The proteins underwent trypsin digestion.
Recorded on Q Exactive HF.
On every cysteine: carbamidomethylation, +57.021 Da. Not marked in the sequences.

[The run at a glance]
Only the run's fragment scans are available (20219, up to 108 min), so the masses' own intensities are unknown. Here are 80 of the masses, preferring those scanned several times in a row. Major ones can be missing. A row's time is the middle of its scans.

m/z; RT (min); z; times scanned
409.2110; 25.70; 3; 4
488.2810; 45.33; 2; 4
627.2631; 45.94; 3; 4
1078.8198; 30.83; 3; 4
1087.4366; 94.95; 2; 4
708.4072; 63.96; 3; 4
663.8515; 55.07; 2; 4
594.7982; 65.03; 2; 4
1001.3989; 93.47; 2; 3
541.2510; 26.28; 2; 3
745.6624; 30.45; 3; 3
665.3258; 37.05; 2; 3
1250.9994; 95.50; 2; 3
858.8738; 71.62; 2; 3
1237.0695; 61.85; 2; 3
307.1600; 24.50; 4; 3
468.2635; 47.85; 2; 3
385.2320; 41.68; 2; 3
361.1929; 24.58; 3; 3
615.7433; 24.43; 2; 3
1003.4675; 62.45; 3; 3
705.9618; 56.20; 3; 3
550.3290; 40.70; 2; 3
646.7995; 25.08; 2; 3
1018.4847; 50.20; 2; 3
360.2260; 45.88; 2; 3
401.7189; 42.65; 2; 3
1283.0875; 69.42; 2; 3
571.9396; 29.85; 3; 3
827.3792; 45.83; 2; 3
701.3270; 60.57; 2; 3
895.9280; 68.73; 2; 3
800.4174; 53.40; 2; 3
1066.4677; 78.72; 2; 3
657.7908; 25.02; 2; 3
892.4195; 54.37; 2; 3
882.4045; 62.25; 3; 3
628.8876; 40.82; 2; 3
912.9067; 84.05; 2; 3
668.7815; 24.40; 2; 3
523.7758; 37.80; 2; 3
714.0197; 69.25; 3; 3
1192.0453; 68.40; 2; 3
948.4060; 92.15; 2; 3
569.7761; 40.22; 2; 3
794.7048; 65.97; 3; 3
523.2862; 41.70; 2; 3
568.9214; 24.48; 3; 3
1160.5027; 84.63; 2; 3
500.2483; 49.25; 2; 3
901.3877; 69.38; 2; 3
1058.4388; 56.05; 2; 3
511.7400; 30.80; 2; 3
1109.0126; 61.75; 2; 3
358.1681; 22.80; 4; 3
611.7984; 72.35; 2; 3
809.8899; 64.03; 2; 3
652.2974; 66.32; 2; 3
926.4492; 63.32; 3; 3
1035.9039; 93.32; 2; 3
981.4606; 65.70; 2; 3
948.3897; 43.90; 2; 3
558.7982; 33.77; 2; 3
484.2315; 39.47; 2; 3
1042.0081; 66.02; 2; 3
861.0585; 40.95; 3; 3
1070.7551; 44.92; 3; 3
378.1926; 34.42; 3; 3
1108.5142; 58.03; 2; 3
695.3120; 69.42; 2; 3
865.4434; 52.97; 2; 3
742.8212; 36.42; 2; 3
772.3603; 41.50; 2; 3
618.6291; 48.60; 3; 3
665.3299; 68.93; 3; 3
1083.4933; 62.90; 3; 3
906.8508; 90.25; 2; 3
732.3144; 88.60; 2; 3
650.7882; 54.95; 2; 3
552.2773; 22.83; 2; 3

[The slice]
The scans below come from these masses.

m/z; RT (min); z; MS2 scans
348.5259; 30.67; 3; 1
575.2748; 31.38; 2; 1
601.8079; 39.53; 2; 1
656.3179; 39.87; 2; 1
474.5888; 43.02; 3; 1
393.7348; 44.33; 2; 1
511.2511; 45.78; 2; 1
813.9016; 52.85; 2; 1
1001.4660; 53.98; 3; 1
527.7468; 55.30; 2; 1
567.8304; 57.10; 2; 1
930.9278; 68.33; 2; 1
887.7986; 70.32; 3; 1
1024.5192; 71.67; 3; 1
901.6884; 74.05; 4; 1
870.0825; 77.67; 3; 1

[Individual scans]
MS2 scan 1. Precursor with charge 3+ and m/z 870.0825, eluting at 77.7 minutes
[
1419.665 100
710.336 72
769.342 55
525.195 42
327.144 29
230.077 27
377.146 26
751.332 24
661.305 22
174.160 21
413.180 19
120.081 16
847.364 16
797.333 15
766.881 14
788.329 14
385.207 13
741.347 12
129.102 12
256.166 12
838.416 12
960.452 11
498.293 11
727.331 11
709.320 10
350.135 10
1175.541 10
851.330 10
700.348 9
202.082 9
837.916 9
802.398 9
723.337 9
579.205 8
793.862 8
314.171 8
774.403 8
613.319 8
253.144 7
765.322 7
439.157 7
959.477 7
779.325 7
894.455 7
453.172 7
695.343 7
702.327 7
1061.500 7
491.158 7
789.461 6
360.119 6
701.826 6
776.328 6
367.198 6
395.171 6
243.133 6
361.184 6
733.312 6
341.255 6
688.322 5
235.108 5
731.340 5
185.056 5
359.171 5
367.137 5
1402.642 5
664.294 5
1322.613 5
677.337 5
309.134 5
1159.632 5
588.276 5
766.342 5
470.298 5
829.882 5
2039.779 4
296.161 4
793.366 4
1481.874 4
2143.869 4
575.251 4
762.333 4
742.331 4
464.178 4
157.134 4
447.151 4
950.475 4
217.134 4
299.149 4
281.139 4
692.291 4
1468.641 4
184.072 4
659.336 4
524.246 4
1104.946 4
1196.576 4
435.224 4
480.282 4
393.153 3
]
Suggested sequence: not identified

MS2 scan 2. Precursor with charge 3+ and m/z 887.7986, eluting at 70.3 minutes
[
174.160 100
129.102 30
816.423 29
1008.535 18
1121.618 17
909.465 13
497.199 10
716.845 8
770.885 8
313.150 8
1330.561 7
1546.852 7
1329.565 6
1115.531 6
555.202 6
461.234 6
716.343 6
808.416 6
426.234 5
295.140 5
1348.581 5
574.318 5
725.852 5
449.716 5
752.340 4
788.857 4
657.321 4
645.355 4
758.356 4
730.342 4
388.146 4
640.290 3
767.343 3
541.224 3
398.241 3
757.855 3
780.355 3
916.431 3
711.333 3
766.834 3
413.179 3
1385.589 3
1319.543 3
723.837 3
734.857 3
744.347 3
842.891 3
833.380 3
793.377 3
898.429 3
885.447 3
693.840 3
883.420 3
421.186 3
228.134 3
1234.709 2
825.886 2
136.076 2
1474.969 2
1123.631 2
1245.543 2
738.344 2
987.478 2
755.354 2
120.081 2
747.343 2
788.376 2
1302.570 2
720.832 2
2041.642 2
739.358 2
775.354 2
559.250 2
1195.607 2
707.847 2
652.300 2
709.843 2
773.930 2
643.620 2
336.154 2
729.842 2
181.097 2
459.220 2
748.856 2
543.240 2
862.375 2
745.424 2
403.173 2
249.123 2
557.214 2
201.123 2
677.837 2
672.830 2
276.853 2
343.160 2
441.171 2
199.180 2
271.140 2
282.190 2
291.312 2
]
Suggested sequence: VTGNDAVTSAAQPTNIIVTYAINAEK
How sure: 0.50
Not ruled out: VTGNDAVTSAAQPTNIIVTYALNAEK 0.50
The I/L forms fit the peaks equally well.
Annotated peaks for the first candidate:
461.234  y4
574.318  y5 +I
645.355  y6 +A
808.416  y7 +Y
909.465  y8 +T
1008.535  y9 +V
1121.618  y10 +I
1234.709  y11 +I
1546.852  y14 +PTN
773.930  y14²⁺
201.123  b2 +VT
657.321  b7
758.356  b8 +T
916.431  b10 +SA
987.478  b11 +A
1115.531  b12 +Q
129.102  y1-H2O
541.224  b6-NH3
640.290  b7-NH3
898.429  b10-H2O
271.140  internal-AAQ
295.140  internal-PTN-H2O
313.150  internal-PTN
336.154  internal-TYA
388.146  internal-TGND
426.234  internal-PTNI
136.076  imm. Y

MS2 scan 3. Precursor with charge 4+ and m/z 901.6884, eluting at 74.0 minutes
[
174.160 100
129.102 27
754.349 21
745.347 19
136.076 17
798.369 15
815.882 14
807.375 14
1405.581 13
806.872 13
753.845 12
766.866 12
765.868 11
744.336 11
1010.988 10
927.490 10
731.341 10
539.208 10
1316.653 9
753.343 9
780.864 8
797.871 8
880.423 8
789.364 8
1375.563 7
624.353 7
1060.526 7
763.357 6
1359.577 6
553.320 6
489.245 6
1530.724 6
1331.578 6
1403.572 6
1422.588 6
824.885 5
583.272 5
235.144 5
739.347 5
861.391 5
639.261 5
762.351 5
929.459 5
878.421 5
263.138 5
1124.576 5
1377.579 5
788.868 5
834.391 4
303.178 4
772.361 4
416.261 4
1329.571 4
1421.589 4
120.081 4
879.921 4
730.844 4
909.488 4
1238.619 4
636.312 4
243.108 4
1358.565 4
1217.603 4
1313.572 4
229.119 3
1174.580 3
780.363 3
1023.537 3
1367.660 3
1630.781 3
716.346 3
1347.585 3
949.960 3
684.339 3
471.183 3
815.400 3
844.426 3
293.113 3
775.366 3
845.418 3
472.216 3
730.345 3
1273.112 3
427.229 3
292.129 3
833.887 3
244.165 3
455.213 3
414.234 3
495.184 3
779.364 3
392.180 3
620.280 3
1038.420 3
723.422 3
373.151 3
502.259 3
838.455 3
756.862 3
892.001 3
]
Suggested sequence: QNFVFNQYQSGGLVYVEVYENTNADVAHLAGR isolated at M+1
How sure: 0.98
Annotated peaks:
303.178  y3 +AGR
416.261  y4 +L
553.320  y5 +H
624.353  y6 +A
723.422  y7 +V
838.455  y8 +D
909.488  y9 +A
1023.537  y10 +N
1124.576  y11 +T
1238.619  y12 +N
1367.660  y13 +E
684.339  y13²⁺
1530.724  y14 +Y
765.868  y14²⁺
815.400  y15²⁺ +V
879.921  y16²⁺ +E
929.459  y17²⁺ +V
1010.988  y18²⁺ +Y
1060.526  y19²⁺ +V
1217.603  y23²⁺
243.108  b2 +QN
489.245  b4 +FV
636.312  b5 +F
878.421  b7 +NQ
756.862  y14-H2O²⁺
1273.112  y24-NH3²⁺
373.151  b3-NH3
472.216  b4-NH3
861.391  b7-NH3
392.180  internal-YVE
120.081  imm. F
136.076  imm. Y
880.423  y16²⁺+i

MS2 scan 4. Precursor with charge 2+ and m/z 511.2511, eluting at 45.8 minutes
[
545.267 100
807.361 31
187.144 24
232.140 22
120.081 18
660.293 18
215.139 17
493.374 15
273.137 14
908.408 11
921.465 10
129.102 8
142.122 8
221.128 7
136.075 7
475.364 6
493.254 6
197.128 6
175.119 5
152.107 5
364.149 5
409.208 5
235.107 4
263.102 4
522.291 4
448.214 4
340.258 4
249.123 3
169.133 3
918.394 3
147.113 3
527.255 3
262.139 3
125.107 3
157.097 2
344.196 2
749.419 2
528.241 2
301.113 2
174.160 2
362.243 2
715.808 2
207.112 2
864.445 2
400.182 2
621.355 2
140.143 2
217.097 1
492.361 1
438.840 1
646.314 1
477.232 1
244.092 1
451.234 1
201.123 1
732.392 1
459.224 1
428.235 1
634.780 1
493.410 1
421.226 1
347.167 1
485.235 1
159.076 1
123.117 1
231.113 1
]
Suggested sequence: LTFDPTDGR
How sure: 0.99
Annotated peaks:
175.119  y1 +R
232.140  y2 +G
347.167  y3 +D
448.214  y4 +T
545.267  y5 +P
273.137  y5²⁺
660.293  y6 +D
807.361  y7 +F
908.408  y8 +T
215.139  b2 +LT
477.232  b4 +FD
527.255  y5-H2O
528.241  y5-NH3
197.128  b2-H2O
344.196  b3-H2O
459.224  b4-H2O
187.144  a2
221.128  internal-TF-CO
231.113  internal-TF-H2O
235.107  internal-FD-CO
249.123  internal-TF
263.102  internal-FD
364.149  internal-TFD
120.081  imm. F
Probable second peptide in the scan: VGDQVLFDK/2 at m/z 510.77, with y1 147.113, b2 157.097, y2 262.139, b4 400.182, y3 409.208, y4 522.291, y5 621.355, y6 749.419, y7 864.445, y8 921.465

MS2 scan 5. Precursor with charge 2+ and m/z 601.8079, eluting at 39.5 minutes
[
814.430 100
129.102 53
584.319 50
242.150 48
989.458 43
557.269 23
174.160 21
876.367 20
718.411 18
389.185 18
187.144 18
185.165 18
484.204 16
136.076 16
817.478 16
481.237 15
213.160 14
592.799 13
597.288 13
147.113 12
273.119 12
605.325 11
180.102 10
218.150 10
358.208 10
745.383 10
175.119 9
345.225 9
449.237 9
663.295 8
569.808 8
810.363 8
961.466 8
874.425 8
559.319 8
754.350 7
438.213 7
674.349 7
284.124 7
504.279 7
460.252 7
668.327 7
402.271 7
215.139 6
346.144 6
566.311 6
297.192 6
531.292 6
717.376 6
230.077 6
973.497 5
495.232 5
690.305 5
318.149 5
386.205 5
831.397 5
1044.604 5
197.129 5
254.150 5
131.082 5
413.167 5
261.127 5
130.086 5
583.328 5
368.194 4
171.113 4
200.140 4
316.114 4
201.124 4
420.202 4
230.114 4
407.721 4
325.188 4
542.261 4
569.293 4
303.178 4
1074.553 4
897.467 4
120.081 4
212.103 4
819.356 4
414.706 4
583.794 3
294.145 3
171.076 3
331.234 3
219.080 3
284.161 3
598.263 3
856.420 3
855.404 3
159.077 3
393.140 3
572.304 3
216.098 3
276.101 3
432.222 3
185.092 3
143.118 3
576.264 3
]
Suggested sequence: AGLM(ox)PADEAIAK
How sure: 0.99
Annotated peaks:
147.113  y1 +K
218.150  y2 +A
331.234  y3 +I
402.271  y4 +A
717.376  y7 +ADE
814.430  y8 +P
407.721  y8²⁺
961.466  y9 +M(ox)
481.237  y9²⁺
1074.553  y10 +L
242.150  b3 +AGL
389.185  b4 +M(ox)
557.269  b6 +PA
129.102  y1-H2O
130.086  y1-NH3
200.140  y2-H2O
201.124  y2-NH3
897.467  y9-CH4SO
449.237  y9-CH4SO²⁺
325.188  b4-CH4SO
569.808  precursor-CH4SO²⁺
592.799  precursor-H2O²⁺
284.124  internal-PAD
316.114  internal-ADE
318.149  internal-GLM(ox)
413.167  internal-PADE
484.204  internal-PADEA
597.288  internal-PADEAI
Probable second peptide in the scan: SAGGIVLTGSAAAK/2 at m/z 601.84, with b2 159.077, b3 216.098, b4 273.119, b5 386.205, y6 504.279, y7 605.325, y8 718.411, y9 817.478, y12 1044.604

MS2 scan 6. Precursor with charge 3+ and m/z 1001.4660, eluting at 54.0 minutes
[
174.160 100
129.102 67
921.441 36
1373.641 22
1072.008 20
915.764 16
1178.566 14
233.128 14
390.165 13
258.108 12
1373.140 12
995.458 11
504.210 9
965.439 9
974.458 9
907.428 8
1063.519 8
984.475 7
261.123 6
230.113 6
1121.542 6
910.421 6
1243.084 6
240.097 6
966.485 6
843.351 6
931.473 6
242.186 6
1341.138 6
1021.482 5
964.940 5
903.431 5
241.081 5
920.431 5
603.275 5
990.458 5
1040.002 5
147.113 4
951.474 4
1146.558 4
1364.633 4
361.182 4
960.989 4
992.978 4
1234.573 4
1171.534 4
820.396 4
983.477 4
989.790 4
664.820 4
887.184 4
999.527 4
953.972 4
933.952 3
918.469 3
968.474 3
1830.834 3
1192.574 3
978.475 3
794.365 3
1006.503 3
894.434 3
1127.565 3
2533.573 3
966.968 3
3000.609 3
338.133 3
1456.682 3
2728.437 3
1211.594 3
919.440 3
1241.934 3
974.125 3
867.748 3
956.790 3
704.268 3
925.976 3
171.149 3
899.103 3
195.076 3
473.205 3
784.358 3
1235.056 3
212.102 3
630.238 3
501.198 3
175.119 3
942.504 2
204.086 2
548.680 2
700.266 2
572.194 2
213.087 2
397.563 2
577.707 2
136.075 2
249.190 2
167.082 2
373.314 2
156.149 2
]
Suggested sequence: QEPYENVTLDVEEQHQGSVM(ox)QALGER
How sure: 0.99
Annotated peaks:
175.119  y1 +R
361.182  y3 +GE
820.396  y7
1006.503  y9 +SV
1063.519  y10 +G
664.820  y12²⁺ +HQ
1456.682  y13 +Q
907.428  y16²⁺ +VEE
964.940  y17²⁺ +D
1021.482  y18²⁺ +L
1072.008  y19²⁺ +T
1121.542  y20²⁺ +V
1178.566  y21²⁺ +N
1243.084  y22²⁺ +E
1373.140  y24²⁺ +PY
915.764  y24³⁺
258.108  b2 +QE
942.504  y9-CH4SO
999.527  y10-CH4SO
1040.002  y19-CH4SO²⁺
1146.558  y21-CH4SO²⁺
1234.573  y22-NH3²⁺
1341.138  y24-CH4SO²⁺
1364.633  y24-NH3²⁺
240.097  b2-H2O
241.081  b2-NH3
338.133  b3-NH3
501.198  b4-NH3
630.238  b5-NH3
843.351  b7-NH3
1171.534  b10-H2O
230.113  a2
995.458  precursor-H2O³⁺
390.165  internal-EPY
504.210  internal-PYEN
603.275  internal-PYENV
136.075  imm. Y
965.439  y17²⁺+i
1373.641  y24²⁺+i

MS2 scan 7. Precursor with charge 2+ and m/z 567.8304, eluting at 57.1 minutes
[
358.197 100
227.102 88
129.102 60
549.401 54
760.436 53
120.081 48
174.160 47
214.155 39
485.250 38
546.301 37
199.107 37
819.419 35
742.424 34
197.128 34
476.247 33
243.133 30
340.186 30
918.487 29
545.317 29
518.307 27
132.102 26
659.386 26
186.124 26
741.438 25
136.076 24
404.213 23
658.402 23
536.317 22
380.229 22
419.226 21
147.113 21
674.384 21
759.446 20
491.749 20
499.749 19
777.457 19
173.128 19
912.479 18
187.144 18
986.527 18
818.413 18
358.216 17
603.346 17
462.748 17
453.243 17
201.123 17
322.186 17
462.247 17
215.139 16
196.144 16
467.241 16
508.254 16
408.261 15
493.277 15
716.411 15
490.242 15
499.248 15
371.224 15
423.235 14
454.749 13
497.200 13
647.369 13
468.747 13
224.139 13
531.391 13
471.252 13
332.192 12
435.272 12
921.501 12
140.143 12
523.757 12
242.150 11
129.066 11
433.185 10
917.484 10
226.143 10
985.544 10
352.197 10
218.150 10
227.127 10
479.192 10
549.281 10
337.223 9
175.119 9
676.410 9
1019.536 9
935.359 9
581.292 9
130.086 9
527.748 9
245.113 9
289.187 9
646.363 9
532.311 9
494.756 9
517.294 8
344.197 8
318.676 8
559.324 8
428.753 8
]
Suggested sequence: QILAHLTPEL
How sure: 0.90
Annotated peaks:
132.102  y1 +L
358.197  y3 +PE
242.150  b2 +QI
676.410  b6
777.457  b7 +T
243.133  y2-H2O
340.186  y3-H2O
224.139  b2-H2O
337.223  b3-H2O
408.261  b4-H2O
545.317  b5-H2O
546.301  b5-NH3
658.402  b6-H2O
659.386  b6-NH3
759.446  b7-H2O
760.436  b7-NH3
380.229  b7-H2O²⁺
428.753  b8-H2O²⁺
985.544  b9-H2O
986.527  b9-NH3
493.277  b9-H2O²⁺
214.155  a2
322.186  internal-LAH
352.197  internal-HLT
423.235  internal-AHLT
435.272  internal-ILAH

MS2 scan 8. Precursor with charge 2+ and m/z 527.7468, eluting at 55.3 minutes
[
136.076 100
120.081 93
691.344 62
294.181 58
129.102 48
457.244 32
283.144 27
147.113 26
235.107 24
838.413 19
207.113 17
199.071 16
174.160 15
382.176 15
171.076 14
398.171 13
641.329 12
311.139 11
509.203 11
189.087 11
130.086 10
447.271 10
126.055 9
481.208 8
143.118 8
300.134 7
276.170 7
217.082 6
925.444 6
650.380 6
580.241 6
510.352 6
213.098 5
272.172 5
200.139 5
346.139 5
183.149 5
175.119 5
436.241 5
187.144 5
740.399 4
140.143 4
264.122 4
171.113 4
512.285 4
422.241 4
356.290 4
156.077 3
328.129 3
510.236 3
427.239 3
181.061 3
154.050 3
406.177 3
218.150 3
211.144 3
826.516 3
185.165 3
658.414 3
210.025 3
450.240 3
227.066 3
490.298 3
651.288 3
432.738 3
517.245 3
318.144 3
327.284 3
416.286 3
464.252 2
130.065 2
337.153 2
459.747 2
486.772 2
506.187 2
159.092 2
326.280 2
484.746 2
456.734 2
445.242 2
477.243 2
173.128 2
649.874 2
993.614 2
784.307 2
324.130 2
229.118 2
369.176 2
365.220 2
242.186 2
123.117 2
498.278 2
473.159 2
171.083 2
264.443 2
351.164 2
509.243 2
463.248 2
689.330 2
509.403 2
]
Suggested sequence: ESFYAYFK
How sure: 0.95
Annotated peaks:
147.113  y1 +K
294.181  y2 +F
457.244  y3 +Y
691.344  y5 +YA
838.413  y6 +F
925.444  y7 +S
217.082  b2 +ES
129.102  y1-H2O
130.086  y1-NH3
276.170  y2-H2O
199.071  b2-H2O
346.139  b3-H2O
509.203  b4-H2O
580.241  b5-H2O
189.087  a2
207.113  internal-SF-CO
235.107  internal-SF
283.144  internal-FY-CO
311.139  internal-FY
382.176  internal-FYA
398.171  internal-SFY
120.081  imm. F
136.076  imm. Y

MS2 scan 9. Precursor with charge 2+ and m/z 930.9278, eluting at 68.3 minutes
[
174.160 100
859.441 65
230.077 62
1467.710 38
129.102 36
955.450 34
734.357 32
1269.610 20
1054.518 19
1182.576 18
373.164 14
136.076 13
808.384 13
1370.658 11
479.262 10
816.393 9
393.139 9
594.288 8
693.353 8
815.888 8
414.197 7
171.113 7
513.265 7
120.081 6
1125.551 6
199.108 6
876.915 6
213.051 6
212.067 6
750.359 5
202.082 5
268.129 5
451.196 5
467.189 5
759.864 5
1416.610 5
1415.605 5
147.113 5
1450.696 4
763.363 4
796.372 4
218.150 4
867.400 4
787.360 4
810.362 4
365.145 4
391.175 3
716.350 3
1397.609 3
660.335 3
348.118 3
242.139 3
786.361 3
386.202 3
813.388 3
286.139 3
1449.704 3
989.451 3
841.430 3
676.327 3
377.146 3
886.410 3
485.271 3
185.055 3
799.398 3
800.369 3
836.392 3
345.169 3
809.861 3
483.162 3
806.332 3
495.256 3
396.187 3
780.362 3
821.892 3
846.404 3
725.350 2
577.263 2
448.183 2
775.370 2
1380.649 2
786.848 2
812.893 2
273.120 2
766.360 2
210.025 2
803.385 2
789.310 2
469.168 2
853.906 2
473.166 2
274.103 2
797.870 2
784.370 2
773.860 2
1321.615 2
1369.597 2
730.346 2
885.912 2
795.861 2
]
Suggested sequence: DNYPTSGAVFDVDNFAK isolated at M+1
How sure: 0.99
Annotated peaks:
147.113  y1 +K
218.150  y2 +A
479.262  y4 +NF
594.288  y5 +D
693.353  y6 +V
808.384  y7 +D
955.450  y8 +F
1054.518  y9 +V
1125.551  y10 +A
1182.576  y11 +G
1269.610  y12 +S
1370.658  y13 +T
1467.710  y14 +P
734.357  y14²⁺
815.888  y15²⁺ +Y
230.077  b2 +DN
393.139  b3 +Y
806.332  b8
129.102  y1-H2O
577.263  y5-NH3
676.327  y6-NH3
1449.704  y14-H2O
1450.696  y14-NH3
725.350  y14-H2O²⁺
212.067  b2-H2O
213.051  b2-NH3
473.166  b4-NH3
789.310  b8-NH3
202.082  a2
365.145  a3
171.113  internal-AV
199.108  internal-PT
268.129  internal-PTS-H2O
286.139  internal-PTS
377.146  internal-DNF
414.197  internal-PTSGA
448.183  internal-DNFA
513.265  internal-PTSGAV
120.081  imm. F
136.076  imm. Y
816.393  y15²⁺+i

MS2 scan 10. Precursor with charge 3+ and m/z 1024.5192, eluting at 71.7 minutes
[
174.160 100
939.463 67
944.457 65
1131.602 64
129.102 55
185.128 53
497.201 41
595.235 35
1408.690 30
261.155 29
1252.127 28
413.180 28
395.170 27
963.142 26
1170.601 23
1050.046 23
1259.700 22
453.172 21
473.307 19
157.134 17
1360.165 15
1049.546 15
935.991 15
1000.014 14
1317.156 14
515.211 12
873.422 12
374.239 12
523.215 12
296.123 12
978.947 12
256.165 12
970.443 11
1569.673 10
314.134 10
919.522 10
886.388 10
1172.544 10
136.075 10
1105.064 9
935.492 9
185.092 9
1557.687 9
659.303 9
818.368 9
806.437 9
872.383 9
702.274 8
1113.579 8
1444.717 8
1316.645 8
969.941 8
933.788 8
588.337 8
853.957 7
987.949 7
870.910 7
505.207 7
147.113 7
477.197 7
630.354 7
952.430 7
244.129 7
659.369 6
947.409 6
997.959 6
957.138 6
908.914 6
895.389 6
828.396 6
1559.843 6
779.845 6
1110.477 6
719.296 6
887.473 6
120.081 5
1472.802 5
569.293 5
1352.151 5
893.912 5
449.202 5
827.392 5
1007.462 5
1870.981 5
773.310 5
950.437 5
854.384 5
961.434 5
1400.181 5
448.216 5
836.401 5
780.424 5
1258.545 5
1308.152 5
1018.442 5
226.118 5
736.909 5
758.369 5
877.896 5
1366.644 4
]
Suggested sequence: LAAPSEYNQVEYFSNVKPN(deam)LFADVINK
How sure: 0.98
Annotated peaks:
147.113  y1 +K
261.155  y2 +N
374.239  y3 +I
473.307  y4 +V
588.337  y5 +D
659.369  y6 +A
806.437  y7 +F
919.522  y8 +L
1131.602  y10 +PN(deam)
1259.700  y11 +K
630.354  y11²⁺
1472.802  y13 +NV
736.909  y13²⁺
1559.843  y14 +S
780.424  y14²⁺
853.957  y15²⁺ +F
935.492  y16²⁺ +Y
1000.014  y17²⁺ +E
1049.546  y18²⁺ +V
1113.579  y19²⁺ +Q
1170.601  y20²⁺ +N
1252.127  y21²⁺ +Y
1316.645  y22²⁺ +E
1360.165  y23²⁺ +S
1408.690  y24²⁺ +P
939.463  y24³⁺
963.142  y25³⁺ +A
185.128  b2 +LA
256.165  b3 +A
569.293  b6 +PSE
129.102  y1-H2O
244.129  y2-NH3
1105.064  y19-NH3²⁺
1400.181  y24-NH3²⁺
157.134  a2
296.123  internal-PSE-H2O
314.134  internal-PSE
448.216  internal-FSNV
477.197  internal-PSEY
659.303  internal-PN(deam)LFAD
719.296  internal-PSEYNQ
120.081  imm. F
136.075  imm. Y
935.991  y16²⁺+i
1050.046  y18²⁺+i
1317.156  y22²⁺+i

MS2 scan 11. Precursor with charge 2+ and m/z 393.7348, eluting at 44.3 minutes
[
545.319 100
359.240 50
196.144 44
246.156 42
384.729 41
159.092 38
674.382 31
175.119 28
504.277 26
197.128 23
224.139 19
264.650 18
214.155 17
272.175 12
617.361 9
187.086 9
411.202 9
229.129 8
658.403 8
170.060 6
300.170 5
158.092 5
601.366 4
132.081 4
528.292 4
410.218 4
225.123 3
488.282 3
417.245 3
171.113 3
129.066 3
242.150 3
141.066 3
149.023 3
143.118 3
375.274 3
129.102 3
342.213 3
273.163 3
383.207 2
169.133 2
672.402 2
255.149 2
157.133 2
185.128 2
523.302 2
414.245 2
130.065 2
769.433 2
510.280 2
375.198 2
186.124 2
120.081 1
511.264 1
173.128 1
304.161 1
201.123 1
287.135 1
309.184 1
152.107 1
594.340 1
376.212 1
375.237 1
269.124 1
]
Suggested sequence: no confident match

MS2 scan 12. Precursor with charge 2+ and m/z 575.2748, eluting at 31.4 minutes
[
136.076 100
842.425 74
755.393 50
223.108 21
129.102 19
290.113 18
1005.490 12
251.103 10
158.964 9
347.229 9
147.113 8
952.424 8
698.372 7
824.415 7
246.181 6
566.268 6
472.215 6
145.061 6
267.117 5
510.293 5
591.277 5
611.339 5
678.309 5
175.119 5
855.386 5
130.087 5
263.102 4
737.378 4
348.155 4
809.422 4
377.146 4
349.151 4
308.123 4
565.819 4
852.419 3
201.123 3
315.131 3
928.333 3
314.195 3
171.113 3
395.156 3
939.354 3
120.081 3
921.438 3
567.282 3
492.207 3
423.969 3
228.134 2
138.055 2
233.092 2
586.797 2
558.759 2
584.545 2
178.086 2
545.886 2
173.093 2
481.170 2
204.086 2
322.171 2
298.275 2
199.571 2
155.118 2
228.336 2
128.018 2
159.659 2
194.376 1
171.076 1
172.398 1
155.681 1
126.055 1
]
Suggested sequence: GSYSGSTYTVK
How sure: 0.99
Annotated peaks:
147.113  y1 +K
246.181  y2 +V
347.229  y3 +T
510.293  y4 +Y
611.339  y5 +T
698.372  y6 +S
755.393  y7 +G
842.425  y8 +S
1005.490  y9 +Y
145.061  b2 +GS
308.123  b3 +Y
395.156  b4 +S
129.102  y1-H2O
130.087  y1-NH3
737.378  y7-H2O
824.415  y8-H2O
290.113  b3-H2O
377.146  b4-H2O
566.268  precursor-H2O²⁺
201.123  internal-TV
223.108  internal-SY-CO
233.092  internal-SY-H2O
251.103  internal-SY
136.076  imm. Y

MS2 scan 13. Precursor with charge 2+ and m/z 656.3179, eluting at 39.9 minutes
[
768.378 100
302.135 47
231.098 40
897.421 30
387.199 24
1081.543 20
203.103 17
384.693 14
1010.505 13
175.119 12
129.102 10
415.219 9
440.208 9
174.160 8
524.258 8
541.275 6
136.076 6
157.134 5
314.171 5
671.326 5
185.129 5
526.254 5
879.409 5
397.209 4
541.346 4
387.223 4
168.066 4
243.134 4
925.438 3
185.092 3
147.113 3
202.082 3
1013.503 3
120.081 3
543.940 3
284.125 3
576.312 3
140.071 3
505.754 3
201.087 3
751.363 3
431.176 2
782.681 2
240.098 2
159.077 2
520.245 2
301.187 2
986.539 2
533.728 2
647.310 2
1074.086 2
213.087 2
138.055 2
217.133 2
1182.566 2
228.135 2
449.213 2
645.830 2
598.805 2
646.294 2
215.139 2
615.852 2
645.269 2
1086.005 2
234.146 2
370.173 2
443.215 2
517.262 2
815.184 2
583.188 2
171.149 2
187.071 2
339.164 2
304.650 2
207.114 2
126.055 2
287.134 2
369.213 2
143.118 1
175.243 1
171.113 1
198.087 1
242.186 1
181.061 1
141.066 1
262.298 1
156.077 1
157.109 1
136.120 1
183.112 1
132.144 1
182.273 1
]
Suggested sequence: TEALEPFHPDR
How sure: 0.99
Annotated peaks:
175.119  y1 +R
387.199  y3 +PD
524.258  y4 +H
671.326  y5 +F
768.378  y6 +P
384.693  y6²⁺
897.421  y7 +E
449.213  y7²⁺
1010.505  y8 +L
505.754  y8²⁺
1081.543  y9 +A
541.275  y9²⁺
231.098  b2 +TE
302.135  b3 +A
415.219  b4 +L
925.438  b8
157.109  y1-H2O
370.173  y3-NH3
879.409  y7-H2O
440.208  y7-H2O²⁺
213.087  b2-H2O
284.125  b3-H2O
397.209  b4-H2O
526.254  b5-H2O
203.103  a2
387.223  a4
647.310  precursor-H2O²⁺
157.134  internal-AL-CO
185.129  internal-AL
201.087  internal-EA
215.139  internal-LE-CO
243.134  internal-LE
314.171  internal-EAL
443.215  internal-EALE
120.081  imm. F

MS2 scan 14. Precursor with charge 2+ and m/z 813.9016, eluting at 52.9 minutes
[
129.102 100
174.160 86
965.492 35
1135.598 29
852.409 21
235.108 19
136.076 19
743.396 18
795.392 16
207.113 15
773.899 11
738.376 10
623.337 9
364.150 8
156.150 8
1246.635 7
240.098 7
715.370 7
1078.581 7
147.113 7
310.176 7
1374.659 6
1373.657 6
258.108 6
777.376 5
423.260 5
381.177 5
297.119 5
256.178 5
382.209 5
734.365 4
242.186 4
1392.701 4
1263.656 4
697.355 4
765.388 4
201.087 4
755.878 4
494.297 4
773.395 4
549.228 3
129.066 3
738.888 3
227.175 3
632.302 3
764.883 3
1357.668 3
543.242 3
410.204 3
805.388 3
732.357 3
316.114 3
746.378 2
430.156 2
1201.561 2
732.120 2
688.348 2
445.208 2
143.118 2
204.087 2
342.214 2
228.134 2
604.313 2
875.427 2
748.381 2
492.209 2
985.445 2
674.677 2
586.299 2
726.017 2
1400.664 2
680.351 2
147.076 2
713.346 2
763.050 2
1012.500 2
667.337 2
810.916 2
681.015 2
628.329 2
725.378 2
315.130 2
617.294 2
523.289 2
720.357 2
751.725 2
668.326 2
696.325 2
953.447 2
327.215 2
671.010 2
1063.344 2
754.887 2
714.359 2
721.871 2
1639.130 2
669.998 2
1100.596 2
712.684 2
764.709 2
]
Suggested sequence: YAEQGIINDEALYK
How sure: 0.99
Annotated peaks:
147.113  y1 +K
310.176  y2 +Y
423.260  y3 +L
494.297  y4 +A
623.337  y5 +E
852.409  y7 +ND
965.492  y8 +I
1078.581  y9 +I
1135.598  y10 +G
1263.656  y11 +Q
1392.701  y12 +E
235.108  b2 +YA
364.150  b3 +E
492.209  b4 +Q
549.228  b5 +G
129.102  y1-H2O
720.357  y6-H2O
1246.635  y11-NH3
207.113  a2
805.388  precursor-NH3²⁺
297.119  internal-EQG-H2O
315.130  internal-EQG
316.114  internal-DEA
430.156  internal-NDEA
136.076  imm. Y

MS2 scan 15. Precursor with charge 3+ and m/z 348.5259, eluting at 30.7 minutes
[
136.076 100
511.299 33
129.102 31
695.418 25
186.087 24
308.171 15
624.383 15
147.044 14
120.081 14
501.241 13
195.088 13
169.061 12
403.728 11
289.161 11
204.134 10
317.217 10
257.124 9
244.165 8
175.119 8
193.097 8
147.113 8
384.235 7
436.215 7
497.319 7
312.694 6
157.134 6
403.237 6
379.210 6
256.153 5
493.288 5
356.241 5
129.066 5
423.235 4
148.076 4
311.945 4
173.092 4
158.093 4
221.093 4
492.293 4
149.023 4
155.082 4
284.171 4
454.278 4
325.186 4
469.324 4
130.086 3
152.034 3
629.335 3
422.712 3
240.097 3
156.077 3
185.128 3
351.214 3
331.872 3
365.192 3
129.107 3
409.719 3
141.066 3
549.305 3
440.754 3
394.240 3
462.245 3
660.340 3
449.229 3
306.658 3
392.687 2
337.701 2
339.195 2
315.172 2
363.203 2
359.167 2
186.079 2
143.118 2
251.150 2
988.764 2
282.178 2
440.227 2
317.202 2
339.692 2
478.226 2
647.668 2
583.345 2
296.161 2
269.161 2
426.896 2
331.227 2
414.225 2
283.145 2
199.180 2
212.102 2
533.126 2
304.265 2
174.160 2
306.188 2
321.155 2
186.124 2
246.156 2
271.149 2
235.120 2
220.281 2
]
Suggested sequence: YGQAIGHIGK
How sure: 0.99
Annotated peaks:
147.113  y1 +K
204.134  y2 +G
317.217  y3 +I
454.278  y4 +H
511.299  y5 +G
256.153  y5²⁺
624.383  y6 +I
312.694  y6²⁺
695.418  y7 +A
440.754  y9²⁺ +GQ
221.093  b2 +YG
449.229  b9²⁺
129.102  y1-H2O
130.086  y1-NH3
186.124  y2-H2O
403.728  y8-NH3²⁺
440.227  b9-H2O²⁺
193.097  a2
321.155  a3
257.124  internal-GQA
308.171  internal-IGH
365.192  internal-GHIG
379.210  internal-AIGH
136.076  imm. Y

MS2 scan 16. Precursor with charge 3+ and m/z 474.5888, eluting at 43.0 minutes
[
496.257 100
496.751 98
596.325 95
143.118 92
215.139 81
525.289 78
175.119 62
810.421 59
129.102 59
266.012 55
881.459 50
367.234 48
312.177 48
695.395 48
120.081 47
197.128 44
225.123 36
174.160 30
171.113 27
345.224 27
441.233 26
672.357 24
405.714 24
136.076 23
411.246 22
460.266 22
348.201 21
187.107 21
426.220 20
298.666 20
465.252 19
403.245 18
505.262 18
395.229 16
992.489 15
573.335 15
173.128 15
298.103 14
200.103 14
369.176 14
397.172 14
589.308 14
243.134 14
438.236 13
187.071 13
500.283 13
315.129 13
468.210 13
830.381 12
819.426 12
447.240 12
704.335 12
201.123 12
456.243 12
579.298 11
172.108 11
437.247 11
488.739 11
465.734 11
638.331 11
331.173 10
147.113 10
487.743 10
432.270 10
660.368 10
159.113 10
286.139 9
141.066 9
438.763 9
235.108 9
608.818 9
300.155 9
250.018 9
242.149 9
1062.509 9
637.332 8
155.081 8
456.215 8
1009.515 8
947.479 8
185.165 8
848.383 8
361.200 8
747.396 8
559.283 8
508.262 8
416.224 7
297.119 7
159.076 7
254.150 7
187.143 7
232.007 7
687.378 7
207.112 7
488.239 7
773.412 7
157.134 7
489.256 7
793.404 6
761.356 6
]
Suggested sequence: ELGIQADVANVHR
How sure: 0.99
Annotated peaks:
175.119  y1 +R
312.177  y2 +H
411.246  y3 +V
525.289  y4 +N
596.325  y5 +A
298.666  y5²⁺
695.395  y6 +V
348.201  y6²⁺
810.421  y7 +D
405.714  y7²⁺
881.459  y8 +A
441.233  y8²⁺
1009.515  y9 +Q
505.262  y9²⁺
243.134  b2 +EL
300.155  b3 +G
508.262  y4-NH3
579.298  y5-NH3
992.489  y9-NH3
496.257  y9-H2O²⁺
496.751  y9-NH3²⁺
225.123  b2-H2O
395.229  b4-H2O
215.139  a2
143.118  internal-LG-CO
159.076  internal-AD-CO
171.113  internal-LG
172.108  internal-QA-CO
187.071  internal-AD
200.103  internal-QA
242.149  internal-IQ
286.139  internal-ADV
315.129  internal-QAD
Probable second peptide in the scan: RFGVEDGSVEGLR/3 at m/z 474.24, with y3 345.224, b3 361.200, b4 460.266, y5 573.335, b5 589.308, y6 660.368, b6 704.335, b7 761.356, b8 848.383

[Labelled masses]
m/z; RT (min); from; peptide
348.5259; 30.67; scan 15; YGQAIGHIGK
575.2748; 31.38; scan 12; GSYSGSTYTVK
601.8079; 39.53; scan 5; AGLM(ox)PADEAIAK
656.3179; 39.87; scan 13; TEALEPFHPDR
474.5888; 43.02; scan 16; ELGIQADVANVHR
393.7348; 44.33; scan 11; not assigned
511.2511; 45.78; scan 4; LTFDPTDGR
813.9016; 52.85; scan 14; YAEQGIINDEALYK
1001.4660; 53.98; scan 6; QEPYENVTLDVEEQHQGSVM(ox)QALGER
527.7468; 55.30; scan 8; ESFYAYFK
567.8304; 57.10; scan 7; QILAHLTPEL
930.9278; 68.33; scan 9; DNYPTSGAVFDVDNFAK isolated at M+1
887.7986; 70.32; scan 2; VTGNDAVTSAAQPTNIIVTYAINAEK (I or L uncertain)
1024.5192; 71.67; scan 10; LAAPSEYNQVEYFSNVKPN(deam)LFADVINK
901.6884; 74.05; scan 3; QNFVFNQYQSGGLVYVEVYENTNADVAHLAGR isolated at M+1
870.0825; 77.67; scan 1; not assigned